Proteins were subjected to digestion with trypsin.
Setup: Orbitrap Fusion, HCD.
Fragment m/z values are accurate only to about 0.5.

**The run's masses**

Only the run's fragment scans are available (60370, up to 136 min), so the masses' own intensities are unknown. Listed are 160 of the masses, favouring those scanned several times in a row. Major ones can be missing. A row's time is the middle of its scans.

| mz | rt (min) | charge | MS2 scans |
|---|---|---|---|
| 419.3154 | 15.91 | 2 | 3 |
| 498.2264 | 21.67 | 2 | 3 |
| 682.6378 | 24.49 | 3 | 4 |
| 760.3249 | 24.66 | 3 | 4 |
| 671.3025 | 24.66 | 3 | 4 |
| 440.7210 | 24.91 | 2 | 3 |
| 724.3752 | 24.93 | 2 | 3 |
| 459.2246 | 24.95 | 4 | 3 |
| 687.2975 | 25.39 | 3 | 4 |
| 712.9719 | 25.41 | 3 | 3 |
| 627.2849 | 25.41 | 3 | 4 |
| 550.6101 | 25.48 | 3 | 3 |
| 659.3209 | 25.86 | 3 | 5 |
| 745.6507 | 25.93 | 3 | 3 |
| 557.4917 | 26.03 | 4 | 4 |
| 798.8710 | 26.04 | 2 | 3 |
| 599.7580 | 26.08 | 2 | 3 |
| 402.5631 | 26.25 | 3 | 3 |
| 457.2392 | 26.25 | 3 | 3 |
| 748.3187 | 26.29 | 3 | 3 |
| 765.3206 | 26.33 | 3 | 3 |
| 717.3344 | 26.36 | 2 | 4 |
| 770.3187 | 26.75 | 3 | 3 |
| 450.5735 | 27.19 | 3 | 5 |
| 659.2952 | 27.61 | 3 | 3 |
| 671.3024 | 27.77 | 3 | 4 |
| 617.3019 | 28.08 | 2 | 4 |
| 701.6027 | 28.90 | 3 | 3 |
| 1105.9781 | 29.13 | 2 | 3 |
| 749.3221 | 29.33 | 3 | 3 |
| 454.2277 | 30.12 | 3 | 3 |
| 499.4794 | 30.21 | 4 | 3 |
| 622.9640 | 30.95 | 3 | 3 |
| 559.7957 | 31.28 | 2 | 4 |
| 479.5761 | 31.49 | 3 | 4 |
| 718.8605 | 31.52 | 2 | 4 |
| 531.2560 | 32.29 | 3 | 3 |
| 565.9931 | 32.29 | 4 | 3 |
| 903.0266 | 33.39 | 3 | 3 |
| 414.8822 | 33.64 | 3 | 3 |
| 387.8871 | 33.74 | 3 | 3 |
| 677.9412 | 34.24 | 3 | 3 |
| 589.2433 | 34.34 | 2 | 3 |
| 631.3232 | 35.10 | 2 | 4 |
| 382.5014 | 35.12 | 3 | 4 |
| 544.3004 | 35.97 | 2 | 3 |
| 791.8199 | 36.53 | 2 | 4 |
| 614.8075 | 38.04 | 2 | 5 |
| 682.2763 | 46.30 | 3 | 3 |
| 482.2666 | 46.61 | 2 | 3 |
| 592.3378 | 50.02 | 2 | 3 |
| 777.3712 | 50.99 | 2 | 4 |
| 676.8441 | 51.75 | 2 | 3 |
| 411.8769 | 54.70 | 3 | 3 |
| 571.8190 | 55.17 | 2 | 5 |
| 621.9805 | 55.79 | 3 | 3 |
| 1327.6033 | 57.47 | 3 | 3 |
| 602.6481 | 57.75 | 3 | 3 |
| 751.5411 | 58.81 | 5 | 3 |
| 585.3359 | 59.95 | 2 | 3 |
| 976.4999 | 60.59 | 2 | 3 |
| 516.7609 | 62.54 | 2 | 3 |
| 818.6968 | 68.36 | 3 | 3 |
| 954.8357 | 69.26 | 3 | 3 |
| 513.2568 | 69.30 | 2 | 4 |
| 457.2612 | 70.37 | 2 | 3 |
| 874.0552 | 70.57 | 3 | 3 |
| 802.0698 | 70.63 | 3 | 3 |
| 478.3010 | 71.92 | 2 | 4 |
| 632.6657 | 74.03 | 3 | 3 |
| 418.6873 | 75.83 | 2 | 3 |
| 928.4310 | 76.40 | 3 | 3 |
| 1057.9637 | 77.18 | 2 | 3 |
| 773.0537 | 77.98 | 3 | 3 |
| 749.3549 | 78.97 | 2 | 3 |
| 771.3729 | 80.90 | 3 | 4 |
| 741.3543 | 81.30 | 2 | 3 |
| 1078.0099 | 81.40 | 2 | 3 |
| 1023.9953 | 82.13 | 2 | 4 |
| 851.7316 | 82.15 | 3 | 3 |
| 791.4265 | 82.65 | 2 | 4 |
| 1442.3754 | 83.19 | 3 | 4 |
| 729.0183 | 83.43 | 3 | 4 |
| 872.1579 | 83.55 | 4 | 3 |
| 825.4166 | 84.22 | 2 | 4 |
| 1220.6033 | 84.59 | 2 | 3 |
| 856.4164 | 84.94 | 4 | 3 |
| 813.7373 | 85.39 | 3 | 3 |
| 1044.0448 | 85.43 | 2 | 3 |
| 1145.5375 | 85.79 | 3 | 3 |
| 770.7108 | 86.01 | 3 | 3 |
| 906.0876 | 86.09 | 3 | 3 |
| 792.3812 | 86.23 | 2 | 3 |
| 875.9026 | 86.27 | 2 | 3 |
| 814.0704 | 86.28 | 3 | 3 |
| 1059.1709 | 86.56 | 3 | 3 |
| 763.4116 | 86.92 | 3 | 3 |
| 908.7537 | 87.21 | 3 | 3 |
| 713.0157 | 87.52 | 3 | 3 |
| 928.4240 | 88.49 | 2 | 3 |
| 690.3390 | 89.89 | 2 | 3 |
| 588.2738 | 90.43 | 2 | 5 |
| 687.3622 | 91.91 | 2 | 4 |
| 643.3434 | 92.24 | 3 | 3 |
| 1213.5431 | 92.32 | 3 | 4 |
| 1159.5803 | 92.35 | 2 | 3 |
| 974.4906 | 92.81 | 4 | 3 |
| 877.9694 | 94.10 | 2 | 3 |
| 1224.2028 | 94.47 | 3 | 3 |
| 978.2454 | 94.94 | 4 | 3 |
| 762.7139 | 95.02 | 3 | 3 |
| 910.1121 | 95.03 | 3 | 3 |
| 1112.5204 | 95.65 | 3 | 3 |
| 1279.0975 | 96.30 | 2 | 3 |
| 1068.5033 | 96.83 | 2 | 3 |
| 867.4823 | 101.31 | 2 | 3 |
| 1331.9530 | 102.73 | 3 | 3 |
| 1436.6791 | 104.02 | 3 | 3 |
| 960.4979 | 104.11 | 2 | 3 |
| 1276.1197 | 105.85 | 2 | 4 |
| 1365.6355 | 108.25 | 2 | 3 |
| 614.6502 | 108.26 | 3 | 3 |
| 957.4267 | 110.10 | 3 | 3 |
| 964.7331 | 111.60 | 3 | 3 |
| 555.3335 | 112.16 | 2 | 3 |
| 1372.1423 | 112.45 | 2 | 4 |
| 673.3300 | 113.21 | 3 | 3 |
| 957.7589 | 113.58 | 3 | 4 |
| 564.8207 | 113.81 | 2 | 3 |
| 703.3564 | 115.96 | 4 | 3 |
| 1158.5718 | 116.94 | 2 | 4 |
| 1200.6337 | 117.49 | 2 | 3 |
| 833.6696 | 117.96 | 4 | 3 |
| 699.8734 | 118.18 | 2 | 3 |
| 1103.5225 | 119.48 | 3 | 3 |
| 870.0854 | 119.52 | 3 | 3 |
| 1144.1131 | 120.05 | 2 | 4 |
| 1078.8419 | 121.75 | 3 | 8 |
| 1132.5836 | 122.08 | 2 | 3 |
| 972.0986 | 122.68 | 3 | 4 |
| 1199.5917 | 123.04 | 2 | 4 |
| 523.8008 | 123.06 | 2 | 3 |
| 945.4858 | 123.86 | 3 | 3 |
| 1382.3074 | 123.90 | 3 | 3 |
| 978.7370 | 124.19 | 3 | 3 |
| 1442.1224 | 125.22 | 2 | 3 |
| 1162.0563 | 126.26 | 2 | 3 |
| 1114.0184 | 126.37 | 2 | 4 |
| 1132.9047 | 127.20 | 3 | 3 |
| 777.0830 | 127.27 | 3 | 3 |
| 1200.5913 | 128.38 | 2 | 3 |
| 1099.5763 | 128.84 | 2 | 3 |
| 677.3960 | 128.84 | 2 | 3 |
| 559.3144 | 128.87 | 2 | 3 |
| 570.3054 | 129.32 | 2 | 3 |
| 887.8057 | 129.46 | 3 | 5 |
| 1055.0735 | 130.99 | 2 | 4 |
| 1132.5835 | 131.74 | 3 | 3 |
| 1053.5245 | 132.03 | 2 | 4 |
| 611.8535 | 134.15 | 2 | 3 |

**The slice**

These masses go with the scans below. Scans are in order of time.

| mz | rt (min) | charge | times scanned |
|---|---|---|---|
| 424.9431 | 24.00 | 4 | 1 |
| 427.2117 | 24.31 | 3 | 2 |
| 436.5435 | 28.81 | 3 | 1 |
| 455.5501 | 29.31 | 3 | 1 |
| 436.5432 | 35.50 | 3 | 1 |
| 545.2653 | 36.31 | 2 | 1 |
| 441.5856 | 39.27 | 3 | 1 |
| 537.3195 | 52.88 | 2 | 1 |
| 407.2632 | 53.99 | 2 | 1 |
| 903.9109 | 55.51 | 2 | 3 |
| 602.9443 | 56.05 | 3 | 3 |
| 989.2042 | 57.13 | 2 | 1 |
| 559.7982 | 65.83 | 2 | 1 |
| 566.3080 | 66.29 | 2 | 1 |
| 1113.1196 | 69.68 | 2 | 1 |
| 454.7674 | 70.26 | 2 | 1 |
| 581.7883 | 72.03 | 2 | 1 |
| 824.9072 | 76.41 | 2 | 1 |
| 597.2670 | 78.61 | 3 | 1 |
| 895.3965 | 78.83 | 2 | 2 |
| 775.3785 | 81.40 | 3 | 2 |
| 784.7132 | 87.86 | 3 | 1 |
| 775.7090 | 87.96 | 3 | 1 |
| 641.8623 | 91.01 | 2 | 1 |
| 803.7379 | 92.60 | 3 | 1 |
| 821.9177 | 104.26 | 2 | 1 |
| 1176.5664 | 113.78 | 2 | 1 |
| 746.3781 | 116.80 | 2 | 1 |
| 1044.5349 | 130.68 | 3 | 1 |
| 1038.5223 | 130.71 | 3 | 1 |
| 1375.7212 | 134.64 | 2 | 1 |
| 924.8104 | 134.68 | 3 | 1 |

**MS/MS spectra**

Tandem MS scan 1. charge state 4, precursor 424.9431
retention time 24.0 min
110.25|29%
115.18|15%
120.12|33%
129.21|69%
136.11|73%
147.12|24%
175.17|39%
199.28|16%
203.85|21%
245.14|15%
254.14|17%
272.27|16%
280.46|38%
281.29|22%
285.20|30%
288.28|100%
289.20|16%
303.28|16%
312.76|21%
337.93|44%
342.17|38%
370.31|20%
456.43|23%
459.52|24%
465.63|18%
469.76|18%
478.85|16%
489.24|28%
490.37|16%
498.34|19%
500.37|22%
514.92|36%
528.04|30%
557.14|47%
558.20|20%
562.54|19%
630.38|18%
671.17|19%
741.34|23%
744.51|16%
Peptide call: FHGM(+15.99)YQQDDRDIR
Reliability: near certain
Labelled peaks: 175.17 (y1), 288.28 (y2), 280.46 (y4^2+), 337.93 (y5^2+), 459.52 (y7^2+), 285.20 (b2), 342.17 (b3), 489.24 (b4), 245.14 (b4^2+), 110.25 (imm. H), 120.12 (imm. F), 136.11 (imm. Y)

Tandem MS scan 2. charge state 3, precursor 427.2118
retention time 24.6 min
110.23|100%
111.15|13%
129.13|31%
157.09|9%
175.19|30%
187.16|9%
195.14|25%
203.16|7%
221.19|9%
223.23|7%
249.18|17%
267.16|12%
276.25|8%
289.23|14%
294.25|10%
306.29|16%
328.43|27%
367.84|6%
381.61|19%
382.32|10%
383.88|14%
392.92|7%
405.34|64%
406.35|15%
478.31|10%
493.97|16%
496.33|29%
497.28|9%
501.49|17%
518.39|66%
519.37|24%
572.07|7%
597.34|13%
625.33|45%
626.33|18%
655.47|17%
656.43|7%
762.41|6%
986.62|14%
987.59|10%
Peptide call: HGVSDEHIVMR
Reliability: near certain
Labelled peaks: 175.19 (y1), 306.29 (y2), 405.34 (y3), 203.16 (y3^2+), 518.39 (y4), 655.47 (y5), 328.43 (y5^2+), 392.92 (y6^2+), 986.62 (y8), 493.97 (y8^2+), 572.07 (y10^2+), 195.14 (b2), 294.25 (b3), 496.33 (b5), 625.33 (b6), 762.41 (b7), 289.23 (y2-NH3), 383.88 (y6-H2O^2+), 276.25 (b3-H2O), 478.31 (b5-H2O), 381.61 (b7^2+ or y10^3+), 110.23 (imm. H), 406.35 (y3 iso1), 497.28 (b5 iso1), 519.37 (y4 iso1), 626.33 (b6 iso1), 656.43 (y5 iso1), 987.59 (y8 iso1)

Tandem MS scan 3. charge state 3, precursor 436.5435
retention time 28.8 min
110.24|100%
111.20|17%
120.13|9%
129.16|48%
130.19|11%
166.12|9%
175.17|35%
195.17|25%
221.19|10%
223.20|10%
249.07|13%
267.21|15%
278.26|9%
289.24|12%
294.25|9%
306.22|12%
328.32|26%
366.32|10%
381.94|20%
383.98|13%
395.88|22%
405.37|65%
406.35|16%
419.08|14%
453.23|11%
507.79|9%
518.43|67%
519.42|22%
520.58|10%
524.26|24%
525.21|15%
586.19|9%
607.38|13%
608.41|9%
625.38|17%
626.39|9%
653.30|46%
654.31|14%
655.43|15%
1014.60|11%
Against scan 2, the neutral mass is about 28.00 Da heavier. Recurring here: that scan's b2, b3, y1, y2, y3, y4, y5 and y5^2+. Moved by the same mass, divided by the ion's charge: scan 2's b5 to 524.26, b6 to 653.30, y8 to 1014.60, y8^2+ to 507.79, y10^2+ to 586.19.
Peptide call: HGVS(+27.99)DEHIVMR
Reliability: very likely
Labelled peaks: 175.17 (y1), 306.22 (y2), 405.37 (y3), 518.43 (y4), 655.43 (y5), 328.32 (y5^2+), 1014.60 (y8), 507.79 (y8^2+), 586.19 (y10^2+), 195.17 (b2), 294.25 (b3), 524.26 (b5), 653.30 (b6), 395.88 (b7^2+), 289.24 (y2-NH3), 383.98 (y6-H2O^2+), 110.24 (imm. H), 406.35 (y3 iso1), 519.42 (y4 iso1), 654.31 (b6 iso1)

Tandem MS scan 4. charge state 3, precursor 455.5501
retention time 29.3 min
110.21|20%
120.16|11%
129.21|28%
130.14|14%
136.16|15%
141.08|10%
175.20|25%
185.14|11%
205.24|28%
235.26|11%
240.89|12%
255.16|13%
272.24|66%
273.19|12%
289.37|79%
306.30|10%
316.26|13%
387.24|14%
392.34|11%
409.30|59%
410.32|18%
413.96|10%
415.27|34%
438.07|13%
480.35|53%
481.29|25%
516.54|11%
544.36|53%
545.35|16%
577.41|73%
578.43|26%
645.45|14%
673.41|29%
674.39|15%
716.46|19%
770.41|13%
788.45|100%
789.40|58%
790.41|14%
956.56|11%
Peptide call: (+27.99)-RMVEEDPAHPR
Reliability: likely
Labelled peaks: 175.20 (y1), 272.24 (y2), 409.30 (y3), 205.24 (y3^2+), 480.35 (y4), 240.89 (y4^2+), 577.41 (y5), 289.37 (y5^2+), 185.14 (b1), 316.26 (b2), 415.27 (b3), 544.36 (b4), 673.41 (b5), 788.45 (b6), 956.56 (b8), 255.16 (y2-NH3), 770.41 (b6-H2O), 387.24 (a3), 110.21 (imm. H), 410.32 (y3 iso1), 545.35 (b4 iso1), 578.43 (y5 iso1), 674.39 (b5 iso1), 789.40 (b6 iso1)

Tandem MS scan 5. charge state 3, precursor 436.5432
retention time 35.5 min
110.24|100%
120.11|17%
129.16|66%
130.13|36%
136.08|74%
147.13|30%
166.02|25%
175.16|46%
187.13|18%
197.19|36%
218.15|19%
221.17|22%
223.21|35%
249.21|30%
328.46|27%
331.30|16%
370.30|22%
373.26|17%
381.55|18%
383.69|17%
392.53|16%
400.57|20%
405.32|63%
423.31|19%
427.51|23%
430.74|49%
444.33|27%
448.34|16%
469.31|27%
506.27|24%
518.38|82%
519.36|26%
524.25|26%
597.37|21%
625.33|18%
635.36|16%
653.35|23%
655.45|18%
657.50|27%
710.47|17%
Same precursor as scan 3, but 7 min later. A modification may sit on another residue here, which would move the fragments between the two sites. Recurring here: that scan's b5, b6, y1, y3, y4, y5 and y5^2+.
Peptide call: (+27.99)-HGVSDEHIVMR
Reliability: likely
Labelled peaks: 175.16 (y1), 405.32 (y3), 518.38 (y4), 655.45 (y5), 328.46 (y5^2+), 166.02 (b1), 223.21 (b2), 524.25 (b5), 653.35 (b6), 506.27 (b5-H2O), 430.74 (precursor-H2O^3+), 110.24 (imm. H), 519.36 (y4 iso1)

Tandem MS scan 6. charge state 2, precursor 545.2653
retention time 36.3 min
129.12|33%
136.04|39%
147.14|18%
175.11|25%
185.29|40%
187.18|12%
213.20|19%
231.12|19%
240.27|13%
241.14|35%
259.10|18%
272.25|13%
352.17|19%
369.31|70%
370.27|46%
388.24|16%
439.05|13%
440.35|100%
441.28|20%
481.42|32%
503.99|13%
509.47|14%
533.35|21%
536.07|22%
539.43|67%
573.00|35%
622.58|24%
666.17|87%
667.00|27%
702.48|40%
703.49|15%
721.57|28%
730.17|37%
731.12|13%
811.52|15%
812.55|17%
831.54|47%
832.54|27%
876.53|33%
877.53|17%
Peptide call: EEEYVAPPR
Reliability: near certain
Labelled peaks: 175.11 (y1), 272.25 (y2), 369.31 (y3), 440.35 (y4), 539.43 (y5), 702.48 (y6), 831.54 (y7), 259.10 (b2), 388.24 (b3), 241.14 (b2-H2O), 533.35 (b4-H2O), 231.12 (a2), 136.04 (imm. Y), 441.28 (y4 iso1), 703.49 (y6 iso1), 832.54 (y7 iso1)

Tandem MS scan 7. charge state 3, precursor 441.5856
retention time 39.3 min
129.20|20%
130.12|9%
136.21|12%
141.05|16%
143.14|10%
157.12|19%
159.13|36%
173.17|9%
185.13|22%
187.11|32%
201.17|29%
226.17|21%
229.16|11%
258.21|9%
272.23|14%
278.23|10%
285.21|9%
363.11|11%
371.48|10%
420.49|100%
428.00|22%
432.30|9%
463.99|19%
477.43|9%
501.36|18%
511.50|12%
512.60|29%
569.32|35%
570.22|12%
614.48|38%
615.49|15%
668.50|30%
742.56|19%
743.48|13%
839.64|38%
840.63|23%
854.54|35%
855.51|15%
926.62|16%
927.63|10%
Peptide call: GEIPSPQLTRPK
Reliability: near certain
Labelled peaks: 501.36 (y4), 614.48 (y5), 742.56 (y6), 839.64 (y7), 420.49 (y7^2+), 926.62 (y8), 463.99 (y8^2+), 512.60 (y9^2+), 569.32 (y10^2+), 187.11 (b2), 129.20 (y1-H2O), 226.17 (y2-H2O), 159.13 (a2), 272.23 (a3), 615.49 (y5 iso1), 840.63 (y7 iso1), 927.63 (y8 iso1)

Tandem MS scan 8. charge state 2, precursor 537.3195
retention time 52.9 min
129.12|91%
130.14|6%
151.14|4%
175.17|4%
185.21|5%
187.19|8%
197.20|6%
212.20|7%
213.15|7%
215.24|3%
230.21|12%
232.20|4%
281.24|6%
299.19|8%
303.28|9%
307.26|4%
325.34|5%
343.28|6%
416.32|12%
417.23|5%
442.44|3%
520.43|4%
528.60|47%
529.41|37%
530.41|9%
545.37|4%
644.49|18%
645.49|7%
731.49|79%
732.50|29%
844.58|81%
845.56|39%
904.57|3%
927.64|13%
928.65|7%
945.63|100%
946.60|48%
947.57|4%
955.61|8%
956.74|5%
Peptide call: KTISDIIAGR
Reliability: near certain
Labelled peaks: 175.17 (y1), 232.20 (y2), 303.28 (y3), 416.32 (y4), 529.41 (y5), 644.49 (y6), 731.49 (y7), 844.58 (y8), 945.63 (y9), 230.21 (b2), 343.28 (b3), 545.37 (b5), 215.24 (y2-NH3), 927.64 (y9-H2O), 212.20 (b2-H2O), 325.34 (b3-H2O), 528.60 (precursor-H2O^2+), 417.23 (y4 iso1), 530.41 (y5 iso1), 645.49 (y6 iso1), 732.50 (y7 iso1), 845.56 (y8 iso1), 946.60 (y9 iso1)

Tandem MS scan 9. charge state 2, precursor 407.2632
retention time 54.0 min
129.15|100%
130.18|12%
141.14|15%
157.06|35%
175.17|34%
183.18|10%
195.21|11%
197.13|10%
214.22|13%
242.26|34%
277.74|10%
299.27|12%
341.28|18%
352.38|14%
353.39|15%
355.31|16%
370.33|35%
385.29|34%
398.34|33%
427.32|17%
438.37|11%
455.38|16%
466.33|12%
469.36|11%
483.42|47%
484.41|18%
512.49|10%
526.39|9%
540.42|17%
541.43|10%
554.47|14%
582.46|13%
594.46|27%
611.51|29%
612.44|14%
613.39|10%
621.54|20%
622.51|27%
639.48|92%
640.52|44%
Peptide call: KLQLVGVG
Reliability: near certain
Labelled peaks: 175.17 (y2), 242.26 (b2), 370.33 (b3), 483.42 (b4), 582.46 (b5), 639.48 (b6), 352.38 (b3-H2O), 466.33 (b4-NH3), 621.54 (b6-H2O), 622.51 (b6-NH3), 455.38 (a4), 611.51 (a6), 214.22 (a2 or y3-H2O), 398.34 (precursor-H2O^2+), 484.41 (b4 iso1), 640.52 (b6 iso1)

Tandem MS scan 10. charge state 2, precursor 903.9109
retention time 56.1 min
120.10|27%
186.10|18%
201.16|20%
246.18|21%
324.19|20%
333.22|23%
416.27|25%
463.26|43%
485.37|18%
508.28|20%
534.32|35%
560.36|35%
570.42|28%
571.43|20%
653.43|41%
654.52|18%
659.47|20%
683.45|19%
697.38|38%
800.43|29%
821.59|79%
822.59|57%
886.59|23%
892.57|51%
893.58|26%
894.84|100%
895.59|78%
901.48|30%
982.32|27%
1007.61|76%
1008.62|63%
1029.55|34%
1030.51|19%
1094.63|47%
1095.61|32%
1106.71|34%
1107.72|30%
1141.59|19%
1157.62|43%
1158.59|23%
Peptide call: QGFFAVQQTCPHCQGR
Reliability: very likely
Labelled peaks: 463.26 (y4), 697.38 (y6), 800.43 (y7), 901.48 (y8), 1029.55 (y9), 1157.62 (y10), 186.10 (b2), 333.22 (b3), 1007.61 (b9), 570.42 (y10-H2O^2+), 534.32 (b5-NH3), 894.84 (precursor-H2O^2+), 120.10 (imm. F), 1030.51 (y9 iso1), 1158.59 (y10 iso1)

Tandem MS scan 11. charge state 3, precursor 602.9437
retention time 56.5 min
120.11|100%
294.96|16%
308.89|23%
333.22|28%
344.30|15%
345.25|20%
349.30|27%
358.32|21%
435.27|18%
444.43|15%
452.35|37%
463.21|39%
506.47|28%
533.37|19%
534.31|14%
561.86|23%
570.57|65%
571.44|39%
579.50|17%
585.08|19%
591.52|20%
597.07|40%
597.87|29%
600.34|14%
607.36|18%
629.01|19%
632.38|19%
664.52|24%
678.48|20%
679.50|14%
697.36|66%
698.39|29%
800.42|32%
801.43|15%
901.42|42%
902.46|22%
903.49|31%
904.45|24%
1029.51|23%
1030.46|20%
Same neutral mass as scan 10, in a different charge state and at about the same time. Shared peaks include that scan's b3, y4, y6, y7, y8 and y9.
Peptide call: QGFFAVQQTCPHCQGR
Reliability: very likely
Labelled peaks: 463.21 (y4), 600.34 (y5), 697.36 (y6), 349.30 (y6^2+), 800.42 (y7), 901.42 (y8), 1029.51 (y9), 579.50 (y10^2+), 629.01 (y11^2+), 664.52 (y12^2+), 333.22 (b3), 506.47 (y9-H2O^2+), 533.37 (b5-H2O), 632.38 (b6-H2O), 597.07 (precursor-H2O^3+), 120.11 (imm. F), 698.39 (y6 iso1), 801.43 (y7 iso1), 902.46 (y8 iso1)

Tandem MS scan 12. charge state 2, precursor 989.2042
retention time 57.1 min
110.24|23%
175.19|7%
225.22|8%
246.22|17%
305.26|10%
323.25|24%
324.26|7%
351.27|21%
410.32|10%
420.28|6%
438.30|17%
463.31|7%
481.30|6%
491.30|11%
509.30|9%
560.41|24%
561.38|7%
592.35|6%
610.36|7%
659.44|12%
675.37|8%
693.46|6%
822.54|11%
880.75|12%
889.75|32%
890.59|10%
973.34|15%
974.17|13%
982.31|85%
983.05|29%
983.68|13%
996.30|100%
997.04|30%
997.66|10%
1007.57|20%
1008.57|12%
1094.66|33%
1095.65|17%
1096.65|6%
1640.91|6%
Peptide call: no peptide assigned

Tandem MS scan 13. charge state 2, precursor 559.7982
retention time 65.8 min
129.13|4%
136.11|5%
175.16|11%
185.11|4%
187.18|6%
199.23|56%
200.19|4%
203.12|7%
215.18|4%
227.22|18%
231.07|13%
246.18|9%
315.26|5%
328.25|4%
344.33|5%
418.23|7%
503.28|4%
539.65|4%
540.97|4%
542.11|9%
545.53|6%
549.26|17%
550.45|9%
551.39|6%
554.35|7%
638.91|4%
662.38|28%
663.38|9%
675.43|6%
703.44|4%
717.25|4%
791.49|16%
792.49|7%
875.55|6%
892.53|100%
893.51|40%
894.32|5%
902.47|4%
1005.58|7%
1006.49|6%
Peptide call: LITELMNER
Reliability: near certain
Labelled peaks: 175.16 (y1), 418.23 (y3), 549.26 (y4), 662.38 (y5), 791.49 (y6), 892.53 (y7), 1005.58 (y8), 503.28 (y8^2+), 227.22 (b2), 328.25 (b3), 199.23 (a2), 663.38 (y5 iso1), 792.49 (y6 iso1), 893.51 (y7 iso1), 1006.49 (y8 iso1)

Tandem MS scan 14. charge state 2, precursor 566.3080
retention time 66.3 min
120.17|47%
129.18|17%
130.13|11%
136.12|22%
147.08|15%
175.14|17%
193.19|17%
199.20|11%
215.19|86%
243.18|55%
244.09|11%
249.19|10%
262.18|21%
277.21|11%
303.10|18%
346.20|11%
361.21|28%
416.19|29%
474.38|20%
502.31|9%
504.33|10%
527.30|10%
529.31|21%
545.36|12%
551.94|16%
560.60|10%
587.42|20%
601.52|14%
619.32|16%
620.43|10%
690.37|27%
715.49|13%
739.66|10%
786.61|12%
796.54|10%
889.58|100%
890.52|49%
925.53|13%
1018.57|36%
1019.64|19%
Peptide call: LECAQLIVDK
Reliability: very likely
Labelled peaks: 147.08 (y1), 262.18 (y2), 361.21 (y3), 474.38 (y4), 587.42 (y5), 715.49 (y6), 786.61 (y7), 889.58 (y8), 1018.57 (y9), 243.18 (b2), 346.20 (b3), 545.36 (b5), 129.18 (y1-H2O), 527.30 (b5-H2O), 215.19 (a2), 890.52 (y8 iso1), 1019.64 (y9 iso1)

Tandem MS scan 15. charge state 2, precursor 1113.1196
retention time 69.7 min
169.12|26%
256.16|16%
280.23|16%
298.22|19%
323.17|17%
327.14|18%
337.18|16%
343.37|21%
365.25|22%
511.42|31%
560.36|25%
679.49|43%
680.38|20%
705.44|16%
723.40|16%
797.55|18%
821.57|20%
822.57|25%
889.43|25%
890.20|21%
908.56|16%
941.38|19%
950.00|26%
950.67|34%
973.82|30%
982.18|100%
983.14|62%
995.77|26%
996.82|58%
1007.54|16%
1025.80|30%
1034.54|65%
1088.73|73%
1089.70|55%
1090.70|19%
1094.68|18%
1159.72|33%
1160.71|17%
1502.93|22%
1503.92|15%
Peptide call: SAPAPVTVGNTAAPAVAAPAPAPVK
Reliability: very likely
Labelled peaks: 343.37 (y3), 511.42 (y5), 679.49 (y7), 821.57 (y9), 1088.73 (y12), 1159.72 (y13), 1502.93 (y17), 950.00 (y21^2+), 1034.54 (y23^2+), 256.16 (b3), 327.14 (b4), 723.40 (b8), 995.77 (b11), 705.44 (b8-H2O), 680.38 (y7 iso1), 1089.70 (y12 iso1), 1160.71 (y13 iso1), 1503.92 (y17 iso1)

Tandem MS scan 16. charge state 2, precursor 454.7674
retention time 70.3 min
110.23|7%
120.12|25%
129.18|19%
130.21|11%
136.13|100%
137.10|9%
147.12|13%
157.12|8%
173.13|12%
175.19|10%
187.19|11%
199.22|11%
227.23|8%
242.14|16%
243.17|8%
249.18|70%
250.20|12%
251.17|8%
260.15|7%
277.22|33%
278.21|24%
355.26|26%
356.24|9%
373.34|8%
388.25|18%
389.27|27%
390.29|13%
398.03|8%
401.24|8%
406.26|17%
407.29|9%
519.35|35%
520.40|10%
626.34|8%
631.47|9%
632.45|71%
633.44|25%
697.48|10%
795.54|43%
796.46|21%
Peptide call: IYLLQMK
Reliability: near certain
Labelled peaks: 147.12 (y1), 278.21 (y2), 406.26 (y3), 519.35 (y4), 632.45 (y5), 795.54 (y6), 277.22 (b2), 390.29 (b3), 631.47 (b5), 129.18 (y1-H2O), 388.25 (y3-H2O), 389.27 (y3-NH3), 373.34 (b3-NH3), 249.18 (a2), 136.13 (imm. Y), 520.40 (y4 iso1), 633.44 (y5 iso1), 796.46 (y6 iso1)

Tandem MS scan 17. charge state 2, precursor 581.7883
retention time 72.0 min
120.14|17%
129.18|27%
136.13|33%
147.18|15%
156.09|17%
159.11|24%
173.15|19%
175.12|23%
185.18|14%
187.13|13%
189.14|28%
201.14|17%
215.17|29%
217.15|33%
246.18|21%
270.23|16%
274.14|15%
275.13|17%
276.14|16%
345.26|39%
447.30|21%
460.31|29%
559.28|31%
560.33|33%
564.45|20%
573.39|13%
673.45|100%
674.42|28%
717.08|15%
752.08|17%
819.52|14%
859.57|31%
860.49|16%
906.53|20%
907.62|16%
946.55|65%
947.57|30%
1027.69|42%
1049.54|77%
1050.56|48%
Peptide call: ICSWNVDGLR
Reliability: very likely
Labelled peaks: 175.12 (y1), 345.26 (y3), 460.31 (y4), 559.28 (y5), 673.45 (y6), 859.57 (y7), 946.55 (y8), 1049.54 (y9), 217.15 (b2), 270.23 (y2-H2O), 189.14 (a2), 159.11 (imm. W), 674.42 (y6 iso1), 860.49 (y7 iso1), 947.57 (y8 iso1), 1050.56 (y9 iso1)

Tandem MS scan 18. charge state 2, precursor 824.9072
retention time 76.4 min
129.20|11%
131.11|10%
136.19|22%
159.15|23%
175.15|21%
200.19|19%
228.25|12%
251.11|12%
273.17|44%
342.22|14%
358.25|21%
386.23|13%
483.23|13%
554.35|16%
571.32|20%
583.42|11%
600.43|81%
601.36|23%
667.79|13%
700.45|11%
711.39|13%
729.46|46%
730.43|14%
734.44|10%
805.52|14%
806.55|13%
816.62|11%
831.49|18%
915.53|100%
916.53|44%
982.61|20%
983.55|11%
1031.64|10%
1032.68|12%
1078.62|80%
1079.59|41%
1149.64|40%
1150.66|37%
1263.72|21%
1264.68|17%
Peptide call: SANINAYWEPNTLR
Reliability: toss-up
Other candidates: SANLNAYWEPNTLR - toss-up
The I/L forms fit the peaks equally well.
Labelled peaks for the leading candidate: 175.15 (y1), 600.43 (y5), 729.46 (y6), 915.53 (y7), 1078.62 (y8), 1149.64 (y9), 1263.72 (y10), 273.17 (b3), 386.23 (b4), 571.32 (b6), 734.44 (b7), 583.42 (y5-NH3), 711.39 (y6-H2O), 483.23 (b5-NH3), 554.35 (b6-NH3), 131.11 (a2), 358.25 (a4), 136.19 (imm. Y), 601.36 (y5 iso1), 730.43 (y6 iso1), 916.53 (y7 iso1), 1079.59 (y8 iso1), 1150.66 (y9 iso1), 1264.68 (y10 iso1)

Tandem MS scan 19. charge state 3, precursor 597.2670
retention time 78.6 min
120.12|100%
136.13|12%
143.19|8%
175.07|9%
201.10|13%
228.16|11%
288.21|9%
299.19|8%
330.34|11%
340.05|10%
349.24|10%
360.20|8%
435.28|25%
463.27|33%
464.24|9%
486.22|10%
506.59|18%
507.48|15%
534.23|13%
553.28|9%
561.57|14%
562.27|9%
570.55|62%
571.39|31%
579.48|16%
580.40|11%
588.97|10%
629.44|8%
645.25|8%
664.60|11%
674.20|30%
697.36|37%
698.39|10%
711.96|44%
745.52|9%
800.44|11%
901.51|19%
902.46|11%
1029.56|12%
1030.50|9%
Against scan 10, this peptide measures about 17.03 Da lighter. Recurring here: that scan's y6, y7, y8 and y9.
Peptide call: [-17.0265]-QGFFAVQQTCPHCQGR
Reliability: very likely
Labelled peaks: 175.07 (y1), 360.20 (y3), 697.36 (y6), 349.24 (y6^2+), 800.44 (y7), 901.51 (y8), 1029.56 (y9), 579.48 (y10^2+), 534.23 (b5), 570.55 (y10-H2O^2+), 299.19 (b3-NH3), 288.21 (a3), 435.28 (a4), 463.27 (y4 or b4), 664.60 (y12^2+ or b12^2+), 120.12 (imm. F), 698.39 (y6 iso1), 902.46 (y8 iso1), 1030.50 (y9 iso1)

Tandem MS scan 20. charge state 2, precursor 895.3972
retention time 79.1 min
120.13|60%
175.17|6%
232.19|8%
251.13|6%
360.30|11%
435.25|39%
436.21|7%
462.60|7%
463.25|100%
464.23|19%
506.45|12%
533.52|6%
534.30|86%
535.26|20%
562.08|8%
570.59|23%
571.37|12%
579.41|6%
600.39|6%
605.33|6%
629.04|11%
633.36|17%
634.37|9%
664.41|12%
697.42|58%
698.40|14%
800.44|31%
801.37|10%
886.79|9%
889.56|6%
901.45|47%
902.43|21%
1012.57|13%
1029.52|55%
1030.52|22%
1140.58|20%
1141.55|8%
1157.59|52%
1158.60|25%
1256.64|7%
Same neutral mass as scan 19, in a different charge state and at about the same time. Shared peaks include scan 19's b5, y1, y3, y6, y7, y8, y9 and y10^2+.
Peptide call: [-17.0265]-QGFFAVQQTCPHCQGR
Reliability: very likely
Labelled peaks: 175.17 (y1), 232.19 (y2), 360.30 (y3), 600.39 (y5), 697.42 (y6), 800.44 (y7), 901.45 (y8), 1029.52 (y9), 1157.59 (y10), 579.41 (y10^2+), 1256.64 (y11), 629.04 (y11^2+), 534.30 (b5), 633.36 (b6), 889.56 (b8), 1012.57 (y9-NH3), 1140.58 (y10-NH3), 435.25 (a4), 605.33 (a6), 463.25 (y4 or b4), 506.45 (y9-H2O^2+ or a5), 664.41 (y12^2+ or b12^2+), 886.79 (precursor-H2O^2+), 120.13 (imm. F), 535.26 (b5 iso1), 634.37 (b6 iso1), 698.40 (y6 iso1), 801.37 (y7 iso1), 902.43 (y8 iso1), 1030.52 (y9 iso1), 1141.55 (y10-NH3 iso1), 1158.60 (y10 iso1)

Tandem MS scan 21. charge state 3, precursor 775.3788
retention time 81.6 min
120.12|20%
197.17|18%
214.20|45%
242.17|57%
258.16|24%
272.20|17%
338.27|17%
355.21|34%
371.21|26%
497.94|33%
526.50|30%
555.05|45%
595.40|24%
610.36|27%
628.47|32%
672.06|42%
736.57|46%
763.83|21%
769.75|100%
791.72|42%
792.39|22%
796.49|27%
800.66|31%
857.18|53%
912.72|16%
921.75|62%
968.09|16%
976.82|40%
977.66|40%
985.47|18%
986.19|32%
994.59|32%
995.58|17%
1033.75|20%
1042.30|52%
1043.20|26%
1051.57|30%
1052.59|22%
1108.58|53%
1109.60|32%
Peptide call: QLLQELQESFGGPTGEHNSPR
Reliability: near certain
Labelled peaks: 272.20 (y2), 610.36 (y5), 796.49 (y7), 994.59 (y9), 497.94 (y9^2+), 1051.57 (y10), 526.50 (y10^2+), 1108.58 (y11), 555.05 (y11^2+), 628.47 (y12^2+), 672.06 (y13^2+), 736.57 (y14^2+), 800.66 (y15^2+), 857.18 (y16^2+), 921.75 (y17^2+), 985.47 (y18^2+), 1042.30 (y19^2+), 242.17 (b2), 355.21 (b3), 912.72 (y17-H2O^2+), 338.27 (b3-NH3), 595.40 (b5-NH3), 214.20 (a2), 769.75 (precursor-H2O^3+), 120.12 (imm. F), 995.58 (y9 iso1), 1109.60 (y11 iso1)

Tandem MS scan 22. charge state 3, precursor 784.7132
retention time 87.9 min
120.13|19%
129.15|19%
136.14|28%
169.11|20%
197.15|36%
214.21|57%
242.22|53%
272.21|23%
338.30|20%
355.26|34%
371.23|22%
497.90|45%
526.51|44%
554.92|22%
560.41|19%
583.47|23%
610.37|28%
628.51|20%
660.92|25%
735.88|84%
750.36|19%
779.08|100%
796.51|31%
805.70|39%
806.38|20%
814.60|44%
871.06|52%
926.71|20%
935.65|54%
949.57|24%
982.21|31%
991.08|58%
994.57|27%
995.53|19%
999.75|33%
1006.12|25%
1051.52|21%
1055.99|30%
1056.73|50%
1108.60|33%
Relative to scan 21, this peptide measures about 28.00 Da heavier. Recurring here: scan 21's y7, y9, y9^2+, y10, y10^2+, y11, y11^2+ and y12^2+. Shifted by that mass, divided by the ion's charge: that scan's y14^2+ to 750.36, y15^2+ to 814.60, y16^2+ to 871.06, y17^2+ to 935.65, y18^2+ to 999.75.
Peptide call: QLLQELQES(+27.99)FGGPTGEHNSPR
Reliability: very likely
Labelled peaks: 272.21 (y2), 610.37 (y5), 796.51 (y7), 994.57 (y9), 497.90 (y9^2+), 1051.52 (y10), 526.51 (y10^2+), 1108.60 (y11), 554.92 (y11^2+), 628.51 (y12^2+), 750.36 (y14^2+), 814.60 (y15^2+), 871.06 (y16^2+), 935.65 (y17^2+), 999.75 (y18^2+), 1055.99 (y19^2+), 242.22 (b2), 355.26 (b3), 926.71 (y17-H2O^2+), 338.30 (b3-NH3), 214.21 (a2), 120.13 (imm. F), 995.53 (y9 iso1)

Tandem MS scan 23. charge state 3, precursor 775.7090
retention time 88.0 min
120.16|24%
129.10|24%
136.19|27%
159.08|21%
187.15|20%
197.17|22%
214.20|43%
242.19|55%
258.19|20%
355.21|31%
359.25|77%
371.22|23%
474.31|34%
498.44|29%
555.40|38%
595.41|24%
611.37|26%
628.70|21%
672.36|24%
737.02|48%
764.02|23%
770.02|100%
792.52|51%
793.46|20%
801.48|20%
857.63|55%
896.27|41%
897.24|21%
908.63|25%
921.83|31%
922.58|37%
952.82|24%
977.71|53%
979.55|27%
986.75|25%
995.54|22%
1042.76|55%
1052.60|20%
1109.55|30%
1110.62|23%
Against scan 21, the neutral mass is about 0.99 Da heavier. Recurring here: that scan's b3, y9^2+, y11^2+, y13^2+, y14^2+, y16^2+, y17^2+ and y19^2+.
Peptide call: QLLQELQESFGGPTGEHN(+0.98)SPR
Reliability: near certain
Labelled peaks: 359.25 (y3), 474.31 (y4), 611.37 (y5), 995.54 (y9), 498.44 (y9^2+), 1109.55 (y11), 555.40 (y11^2+), 672.36 (y13^2+), 737.02 (y14^2+), 857.63 (y16^2+), 921.83 (y17^2+), 1042.76 (y19^2+), 242.19 (b2), 355.21 (b3), 595.41 (b5-NH3), 214.20 (a2), 628.70 (y12^2+ or b11-H2O^2+), 1052.60 (y10 or b9-NH3), 770.02 (precursor-H2O^3+), 120.16 (imm. F), 1110.62 (y11 iso1)

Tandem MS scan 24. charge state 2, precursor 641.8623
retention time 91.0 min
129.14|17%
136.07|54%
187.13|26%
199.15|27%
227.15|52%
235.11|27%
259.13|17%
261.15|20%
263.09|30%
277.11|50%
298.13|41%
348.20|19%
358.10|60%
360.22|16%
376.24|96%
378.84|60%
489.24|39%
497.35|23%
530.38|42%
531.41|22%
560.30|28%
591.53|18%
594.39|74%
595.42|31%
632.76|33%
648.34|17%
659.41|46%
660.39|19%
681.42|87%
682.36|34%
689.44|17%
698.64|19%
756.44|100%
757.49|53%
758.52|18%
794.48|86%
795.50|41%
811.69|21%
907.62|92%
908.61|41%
Peptide call: (+27.99)-FTVLISPHVNK
Reliability: toss-up
Other candidates: FT(+27.99)VLISPHVNK - toss-up
The fragments leave the site open.
Labelled peaks for the leading candidate: 261.15 (y2), 360.22 (y3), 497.35 (y4), 594.39 (y5), 681.42 (y6), 794.48 (y7), 907.62 (y8), 277.11 (b2), 376.24 (b3), 489.24 (b4), 689.44 (b6), 129.14 (y1-H2O), 259.13 (b2-H2O), 348.20 (a3), 632.76 (precursor-H2O^2+), 595.42 (y5 iso1), 682.36 (y6 iso1), 795.50 (y7 iso1), 908.61 (y8 iso1)

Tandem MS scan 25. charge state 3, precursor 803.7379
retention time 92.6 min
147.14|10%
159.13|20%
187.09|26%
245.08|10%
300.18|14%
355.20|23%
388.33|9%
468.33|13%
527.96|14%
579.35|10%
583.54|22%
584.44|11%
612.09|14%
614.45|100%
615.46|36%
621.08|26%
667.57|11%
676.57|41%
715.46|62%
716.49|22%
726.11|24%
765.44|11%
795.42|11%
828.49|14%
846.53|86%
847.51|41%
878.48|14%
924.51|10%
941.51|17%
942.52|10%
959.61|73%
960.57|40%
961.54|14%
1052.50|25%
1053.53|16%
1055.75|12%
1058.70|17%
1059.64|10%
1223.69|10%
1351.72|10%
Peptide call: DALNN(+0.98)VHITDEQVLMTPEQLK
Reliability: toss-up
Other candidates: DALN(+0.98)NVHITDEQVLMTPEQLK - toss-up
The fragments leave the site open.
Labelled peaks for the leading candidate: 147.14 (y1), 388.33 (y3), 614.45 (y5), 715.46 (y6), 846.53 (y7), 959.61 (y8), 1058.70 (y9), 1055.75 (y18^2+), 187.09 (b2), 300.18 (b3), 765.44 (b7), 878.48 (b8), 1223.69 (b11), 1351.72 (b12), 676.57 (b12^2+), 726.11 (b13^2+), 828.49 (y7-H2O), 667.57 (b12-H2O^2+), 159.13 (a2), 615.46 (y5 iso1), 716.49 (y6 iso1), 847.51 (y7 iso1), 960.57 (y8 iso1), 1059.64 (y9 iso1)

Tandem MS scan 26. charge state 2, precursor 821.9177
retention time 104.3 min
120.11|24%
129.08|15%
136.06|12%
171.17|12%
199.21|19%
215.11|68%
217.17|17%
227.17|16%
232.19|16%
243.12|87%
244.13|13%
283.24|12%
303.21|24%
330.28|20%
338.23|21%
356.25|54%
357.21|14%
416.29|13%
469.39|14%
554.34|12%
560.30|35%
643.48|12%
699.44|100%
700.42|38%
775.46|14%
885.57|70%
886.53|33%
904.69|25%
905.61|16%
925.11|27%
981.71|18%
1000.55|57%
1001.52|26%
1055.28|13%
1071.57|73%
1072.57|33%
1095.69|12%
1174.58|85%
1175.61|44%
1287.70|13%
Peptide call: EILLCADGEPWLAGR
Reliability: very likely
Labelled peaks: 232.19 (y2), 303.21 (y3), 416.29 (y4), 699.44 (y6), 885.57 (y8), 1000.55 (y9), 1071.57 (y10), 1174.58 (y11), 1287.70 (y12), 243.12 (b2), 356.25 (b3), 469.39 (b4), 643.48 (b6), 338.23 (b3-H2O), 554.34 (b5-H2O), 215.11 (a2), 357.21 (b3 iso1), 700.42 (y6 iso1), 886.53 (y8 iso1), 1001.52 (y9 iso1), 1072.57 (y10 iso1), 1175.61 (y11 iso1)

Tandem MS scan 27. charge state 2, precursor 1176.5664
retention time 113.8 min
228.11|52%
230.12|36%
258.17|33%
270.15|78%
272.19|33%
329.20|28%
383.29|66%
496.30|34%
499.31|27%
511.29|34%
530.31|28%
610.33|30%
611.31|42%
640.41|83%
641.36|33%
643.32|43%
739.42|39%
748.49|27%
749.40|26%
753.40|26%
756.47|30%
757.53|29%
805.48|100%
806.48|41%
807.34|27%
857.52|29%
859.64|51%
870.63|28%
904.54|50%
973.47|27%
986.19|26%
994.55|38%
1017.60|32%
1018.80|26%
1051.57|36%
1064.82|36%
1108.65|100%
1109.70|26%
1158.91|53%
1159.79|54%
The same neutral mass as scan 22, in a different charge state, but 26 min later. A modification may sit on another residue here, which would move the fragments between the two sites. Recurring here: scan 22's y2, y5, y9, y10 and y11.
Peptide call: (+27.99)-QLLQELQESFGGPTGEHNSPR
Reliability: very likely
Labelled peaks: 272.19 (y2), 610.33 (y5), 739.42 (y6), 994.55 (y9), 1051.57 (y10), 1108.65 (y11), 270.15 (b2), 383.29 (b3), 511.29 (b4), 640.41 (b5), 753.40 (b6), 641.36 (b5 iso1), 1109.70 (y11 iso1)

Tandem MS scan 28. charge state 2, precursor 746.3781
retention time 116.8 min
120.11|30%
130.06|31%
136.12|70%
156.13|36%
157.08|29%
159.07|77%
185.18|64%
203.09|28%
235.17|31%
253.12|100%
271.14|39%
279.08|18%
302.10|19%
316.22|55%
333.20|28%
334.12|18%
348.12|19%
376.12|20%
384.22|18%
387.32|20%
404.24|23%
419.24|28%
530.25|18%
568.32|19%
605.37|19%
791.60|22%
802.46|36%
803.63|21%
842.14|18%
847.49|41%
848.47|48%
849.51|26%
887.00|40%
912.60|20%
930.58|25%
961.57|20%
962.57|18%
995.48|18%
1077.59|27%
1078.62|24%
Peptide call: IAMVFQSFALMPH
Reliability: near certain
Labelled peaks: 156.13 (y1), 253.12 (y2), 384.22 (y3), 568.32 (y5), 802.46 (y7), 930.58 (y8), 1077.59 (y9), 185.18 (b2), 316.22 (b3), 995.48 (b9), 235.17 (y2-H2O), 387.32 (a4), 120.11 (imm. F), 803.63 (y7 iso1)

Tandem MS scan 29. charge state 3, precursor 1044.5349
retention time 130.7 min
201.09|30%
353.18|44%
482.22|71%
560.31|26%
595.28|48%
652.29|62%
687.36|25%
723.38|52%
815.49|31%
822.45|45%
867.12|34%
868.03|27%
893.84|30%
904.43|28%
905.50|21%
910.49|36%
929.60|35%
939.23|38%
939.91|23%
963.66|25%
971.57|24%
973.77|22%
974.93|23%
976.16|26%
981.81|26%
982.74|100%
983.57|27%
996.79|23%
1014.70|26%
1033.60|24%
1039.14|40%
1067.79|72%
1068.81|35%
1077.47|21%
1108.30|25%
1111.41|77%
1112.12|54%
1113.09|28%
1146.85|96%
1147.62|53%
Peptide call: QAVAEIGAVASGISGSGPTLFALCDKPDTAQR with an M+1 precursor
Reliability: very likely
Labelled peaks: 687.36 (y6), 815.49 (y7), 1033.60 (y9), 867.12 (y16^2+), 939.23 (y18^2+), 982.74 (y19^2+), 1039.14 (y20^2+), 1067.79 (y21^2+), 1111.41 (y22^2+), 1146.85 (y23^2+), 973.77 (y19-H2O^2+), 910.49 (b10 or y17^2+)

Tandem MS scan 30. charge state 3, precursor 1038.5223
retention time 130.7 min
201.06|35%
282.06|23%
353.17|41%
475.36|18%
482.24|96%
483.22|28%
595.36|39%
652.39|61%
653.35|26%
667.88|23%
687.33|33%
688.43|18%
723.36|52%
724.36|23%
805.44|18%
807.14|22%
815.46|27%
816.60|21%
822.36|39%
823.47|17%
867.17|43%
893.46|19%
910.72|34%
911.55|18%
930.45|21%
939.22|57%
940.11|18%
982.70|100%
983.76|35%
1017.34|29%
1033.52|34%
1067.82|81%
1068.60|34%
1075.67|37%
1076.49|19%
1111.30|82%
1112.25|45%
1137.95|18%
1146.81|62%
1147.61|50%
Peptide call: [-17.0265]-QAVAEIGAVASGISGSGPTLFALCDKPDTAQR
Reliability: very likely
Labelled peaks: 475.36 (y4), 687.33 (y6), 815.46 (y7), 930.45 (y8), 1033.52 (y9), 867.17 (y16^2+), 910.72 (y17^2+), 939.22 (y18^2+), 982.70 (y19^2+), 1067.82 (y21^2+), 1111.30 (y22^2+), 1146.81 (y23^2+), 282.06 (b3), 353.17 (b4), 482.24 (b5), 595.36 (b6), 652.39 (b7), 723.36 (b8), 822.36 (b9), 893.46 (b10), 805.44 (b9-NH3), 483.22 (b5 iso1), 653.35 (b7 iso1), 688.43 (y6 iso1), 724.36 (b8 iso1), 823.47 (b9 iso1)

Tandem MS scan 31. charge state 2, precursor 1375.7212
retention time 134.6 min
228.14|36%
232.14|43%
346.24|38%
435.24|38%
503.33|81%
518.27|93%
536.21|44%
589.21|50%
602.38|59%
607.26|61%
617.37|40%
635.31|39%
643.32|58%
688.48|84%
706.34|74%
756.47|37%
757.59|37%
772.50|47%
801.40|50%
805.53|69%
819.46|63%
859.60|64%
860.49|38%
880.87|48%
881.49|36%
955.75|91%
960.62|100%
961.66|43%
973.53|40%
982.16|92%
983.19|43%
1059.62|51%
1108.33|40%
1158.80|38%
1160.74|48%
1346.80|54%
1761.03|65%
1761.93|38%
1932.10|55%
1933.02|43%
Peptide call: VGDYTVAIGNPFGLGETVTSGIVSALGR
Reliability: near certain
Labelled peaks: 232.14 (y2), 503.33 (y5), 602.38 (y6), 772.50 (y8), 859.60 (y9), 960.62 (y10), 1059.62 (y11), 1160.74 (y12), 1346.80 (y14), 1761.03 (y18), 880.87 (y18^2+), 1932.10 (y20), 1108.33 (y23^2+), 1158.80 (y24^2+), 435.24 (b4), 536.21 (b5), 635.31 (b6), 706.34 (b7), 819.46 (b8), 518.27 (b5-H2O), 617.37 (b6-H2O), 801.40 (b8-H2O), 973.53 (b10-NH3), 860.49 (y9 iso1), 961.66 (y10 iso1), 1761.93 (y18 iso1), 1933.02 (y20 iso1)

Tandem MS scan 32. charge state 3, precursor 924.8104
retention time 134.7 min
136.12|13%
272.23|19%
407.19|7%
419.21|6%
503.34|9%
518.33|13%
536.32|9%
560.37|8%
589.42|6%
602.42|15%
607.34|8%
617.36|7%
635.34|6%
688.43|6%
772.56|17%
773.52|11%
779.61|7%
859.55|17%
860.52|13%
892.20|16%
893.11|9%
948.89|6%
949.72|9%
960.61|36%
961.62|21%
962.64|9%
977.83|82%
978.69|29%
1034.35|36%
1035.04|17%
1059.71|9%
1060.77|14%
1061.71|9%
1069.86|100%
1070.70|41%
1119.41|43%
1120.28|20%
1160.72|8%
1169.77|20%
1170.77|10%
Compared with scan 31, this peptide measures about 21.98 Da heavier. Recurring here: that scan's b6, y5, y6, y8, y9, y10, y11 and y12. Shifted by that mass, divided by the ion's charge: scan 31's y18^2+ to 892.20, y23^2+ to 1119.41, y24^2+ to 1169.77.
Peptide call: VGDYTVAIGNPFGLGETVTSGIVSALGR with a sodium ion in place of a proton (+21.982 Da) (unlocalised)
Reliability: very likely
Labelled peaks: 503.34 (y5), 602.42 (y6), 772.56 (y8), 859.55 (y9), 960.61 (y10), 1059.71 (y11), 1160.72 (y12), 892.20 (y18^2+), 977.83 (y20^2+), 1034.35 (y21^2+), 1069.86 (y22^2+), 1119.41 (y23^2+), 1169.77 (y24^2+), 272.23 (b3), 536.32 (b5), 635.34 (b6), 1060.77 (y22-H2O^2+), 518.33 (b5-H2O), 617.36 (b6-H2O), 688.43 (b7-H2O), 407.19 (a4), 607.34 (a6), 136.12 (imm. Y), 773.52 (y8 iso1), 961.62 (y10 iso1)

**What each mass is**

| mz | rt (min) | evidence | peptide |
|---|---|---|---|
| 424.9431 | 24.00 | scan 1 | FHGM(+15.99)YQQDDRDIR |
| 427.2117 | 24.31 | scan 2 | HGVSDEHIVMR |
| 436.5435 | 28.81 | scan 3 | HGVS(+27.99)DEHIVMR |
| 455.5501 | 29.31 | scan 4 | (+27.99)-RMVEEDPAHPR (uncertain) |
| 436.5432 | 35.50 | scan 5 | (+27.99)-HGVSDEHIVMR (uncertain) |
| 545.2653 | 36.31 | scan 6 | EEEYVAPPR |
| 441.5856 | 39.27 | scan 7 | GEIPSPQLTRPK |
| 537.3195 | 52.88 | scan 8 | KTISDIIAGR |
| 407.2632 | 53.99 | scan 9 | KLQLVGVG |
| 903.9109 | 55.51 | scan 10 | QGFFAVQQTCPHCQGR |
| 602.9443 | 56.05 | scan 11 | QGFFAVQQTCPHCQGR |
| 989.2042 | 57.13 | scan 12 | unassigned |
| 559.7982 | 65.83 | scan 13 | LITELMNER |
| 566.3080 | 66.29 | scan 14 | LECAQLIVDK |
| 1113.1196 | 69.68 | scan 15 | SAPAPVTVGNTAAPAVAAPAPAPVK |
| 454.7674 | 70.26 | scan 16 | IYLLQMK |
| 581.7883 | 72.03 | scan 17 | ICSWNVDGLR |
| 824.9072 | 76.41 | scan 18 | SANINAYWEPNTLR (I or L uncertain) |
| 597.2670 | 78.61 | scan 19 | [-17.0265]-QGFFAVQQTCPHCQGR |
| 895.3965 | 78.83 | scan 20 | [-17.0265]-QGFFAVQQTCPHCQGR |
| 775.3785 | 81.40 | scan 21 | QLLQELQESFGGPTGEHNSPR |
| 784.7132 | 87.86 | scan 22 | QLLQELQES(+27.99)FGGPTGEHNSPR |
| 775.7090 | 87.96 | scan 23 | QLLQELQESFGGPTGEHN(+0.98)SPR |
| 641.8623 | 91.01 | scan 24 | (+27.99)-FTVLISPHVNK (site uncertain) |
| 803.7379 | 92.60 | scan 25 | DALNN(+0.98)VHITDEQVLMTPEQLK (only a guess) |
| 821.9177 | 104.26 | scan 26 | EILLCADGEPWLAGR |
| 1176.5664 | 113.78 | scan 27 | (+27.99)-QLLQELQESFGGPTGEHNSPR |
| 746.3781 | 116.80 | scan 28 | IAMVFQSFALMPH |
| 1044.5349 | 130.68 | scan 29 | QAVAEIGAVASGISGSGPTLFALCDKPDTAQR with an M+1 precursor |
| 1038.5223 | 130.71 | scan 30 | [-17.0265]-QAVAEIGAVASGISGSGPTLFALCDKPDTAQR |
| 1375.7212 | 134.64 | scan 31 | VGDYTVAIGNPFGLGETVTSGIVSALGR |
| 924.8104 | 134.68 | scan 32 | VGDYTVAIGNPFGLGETVTSGIVSALGR plus a sodium ion in place of a proton (+21.982 Da), site not determined |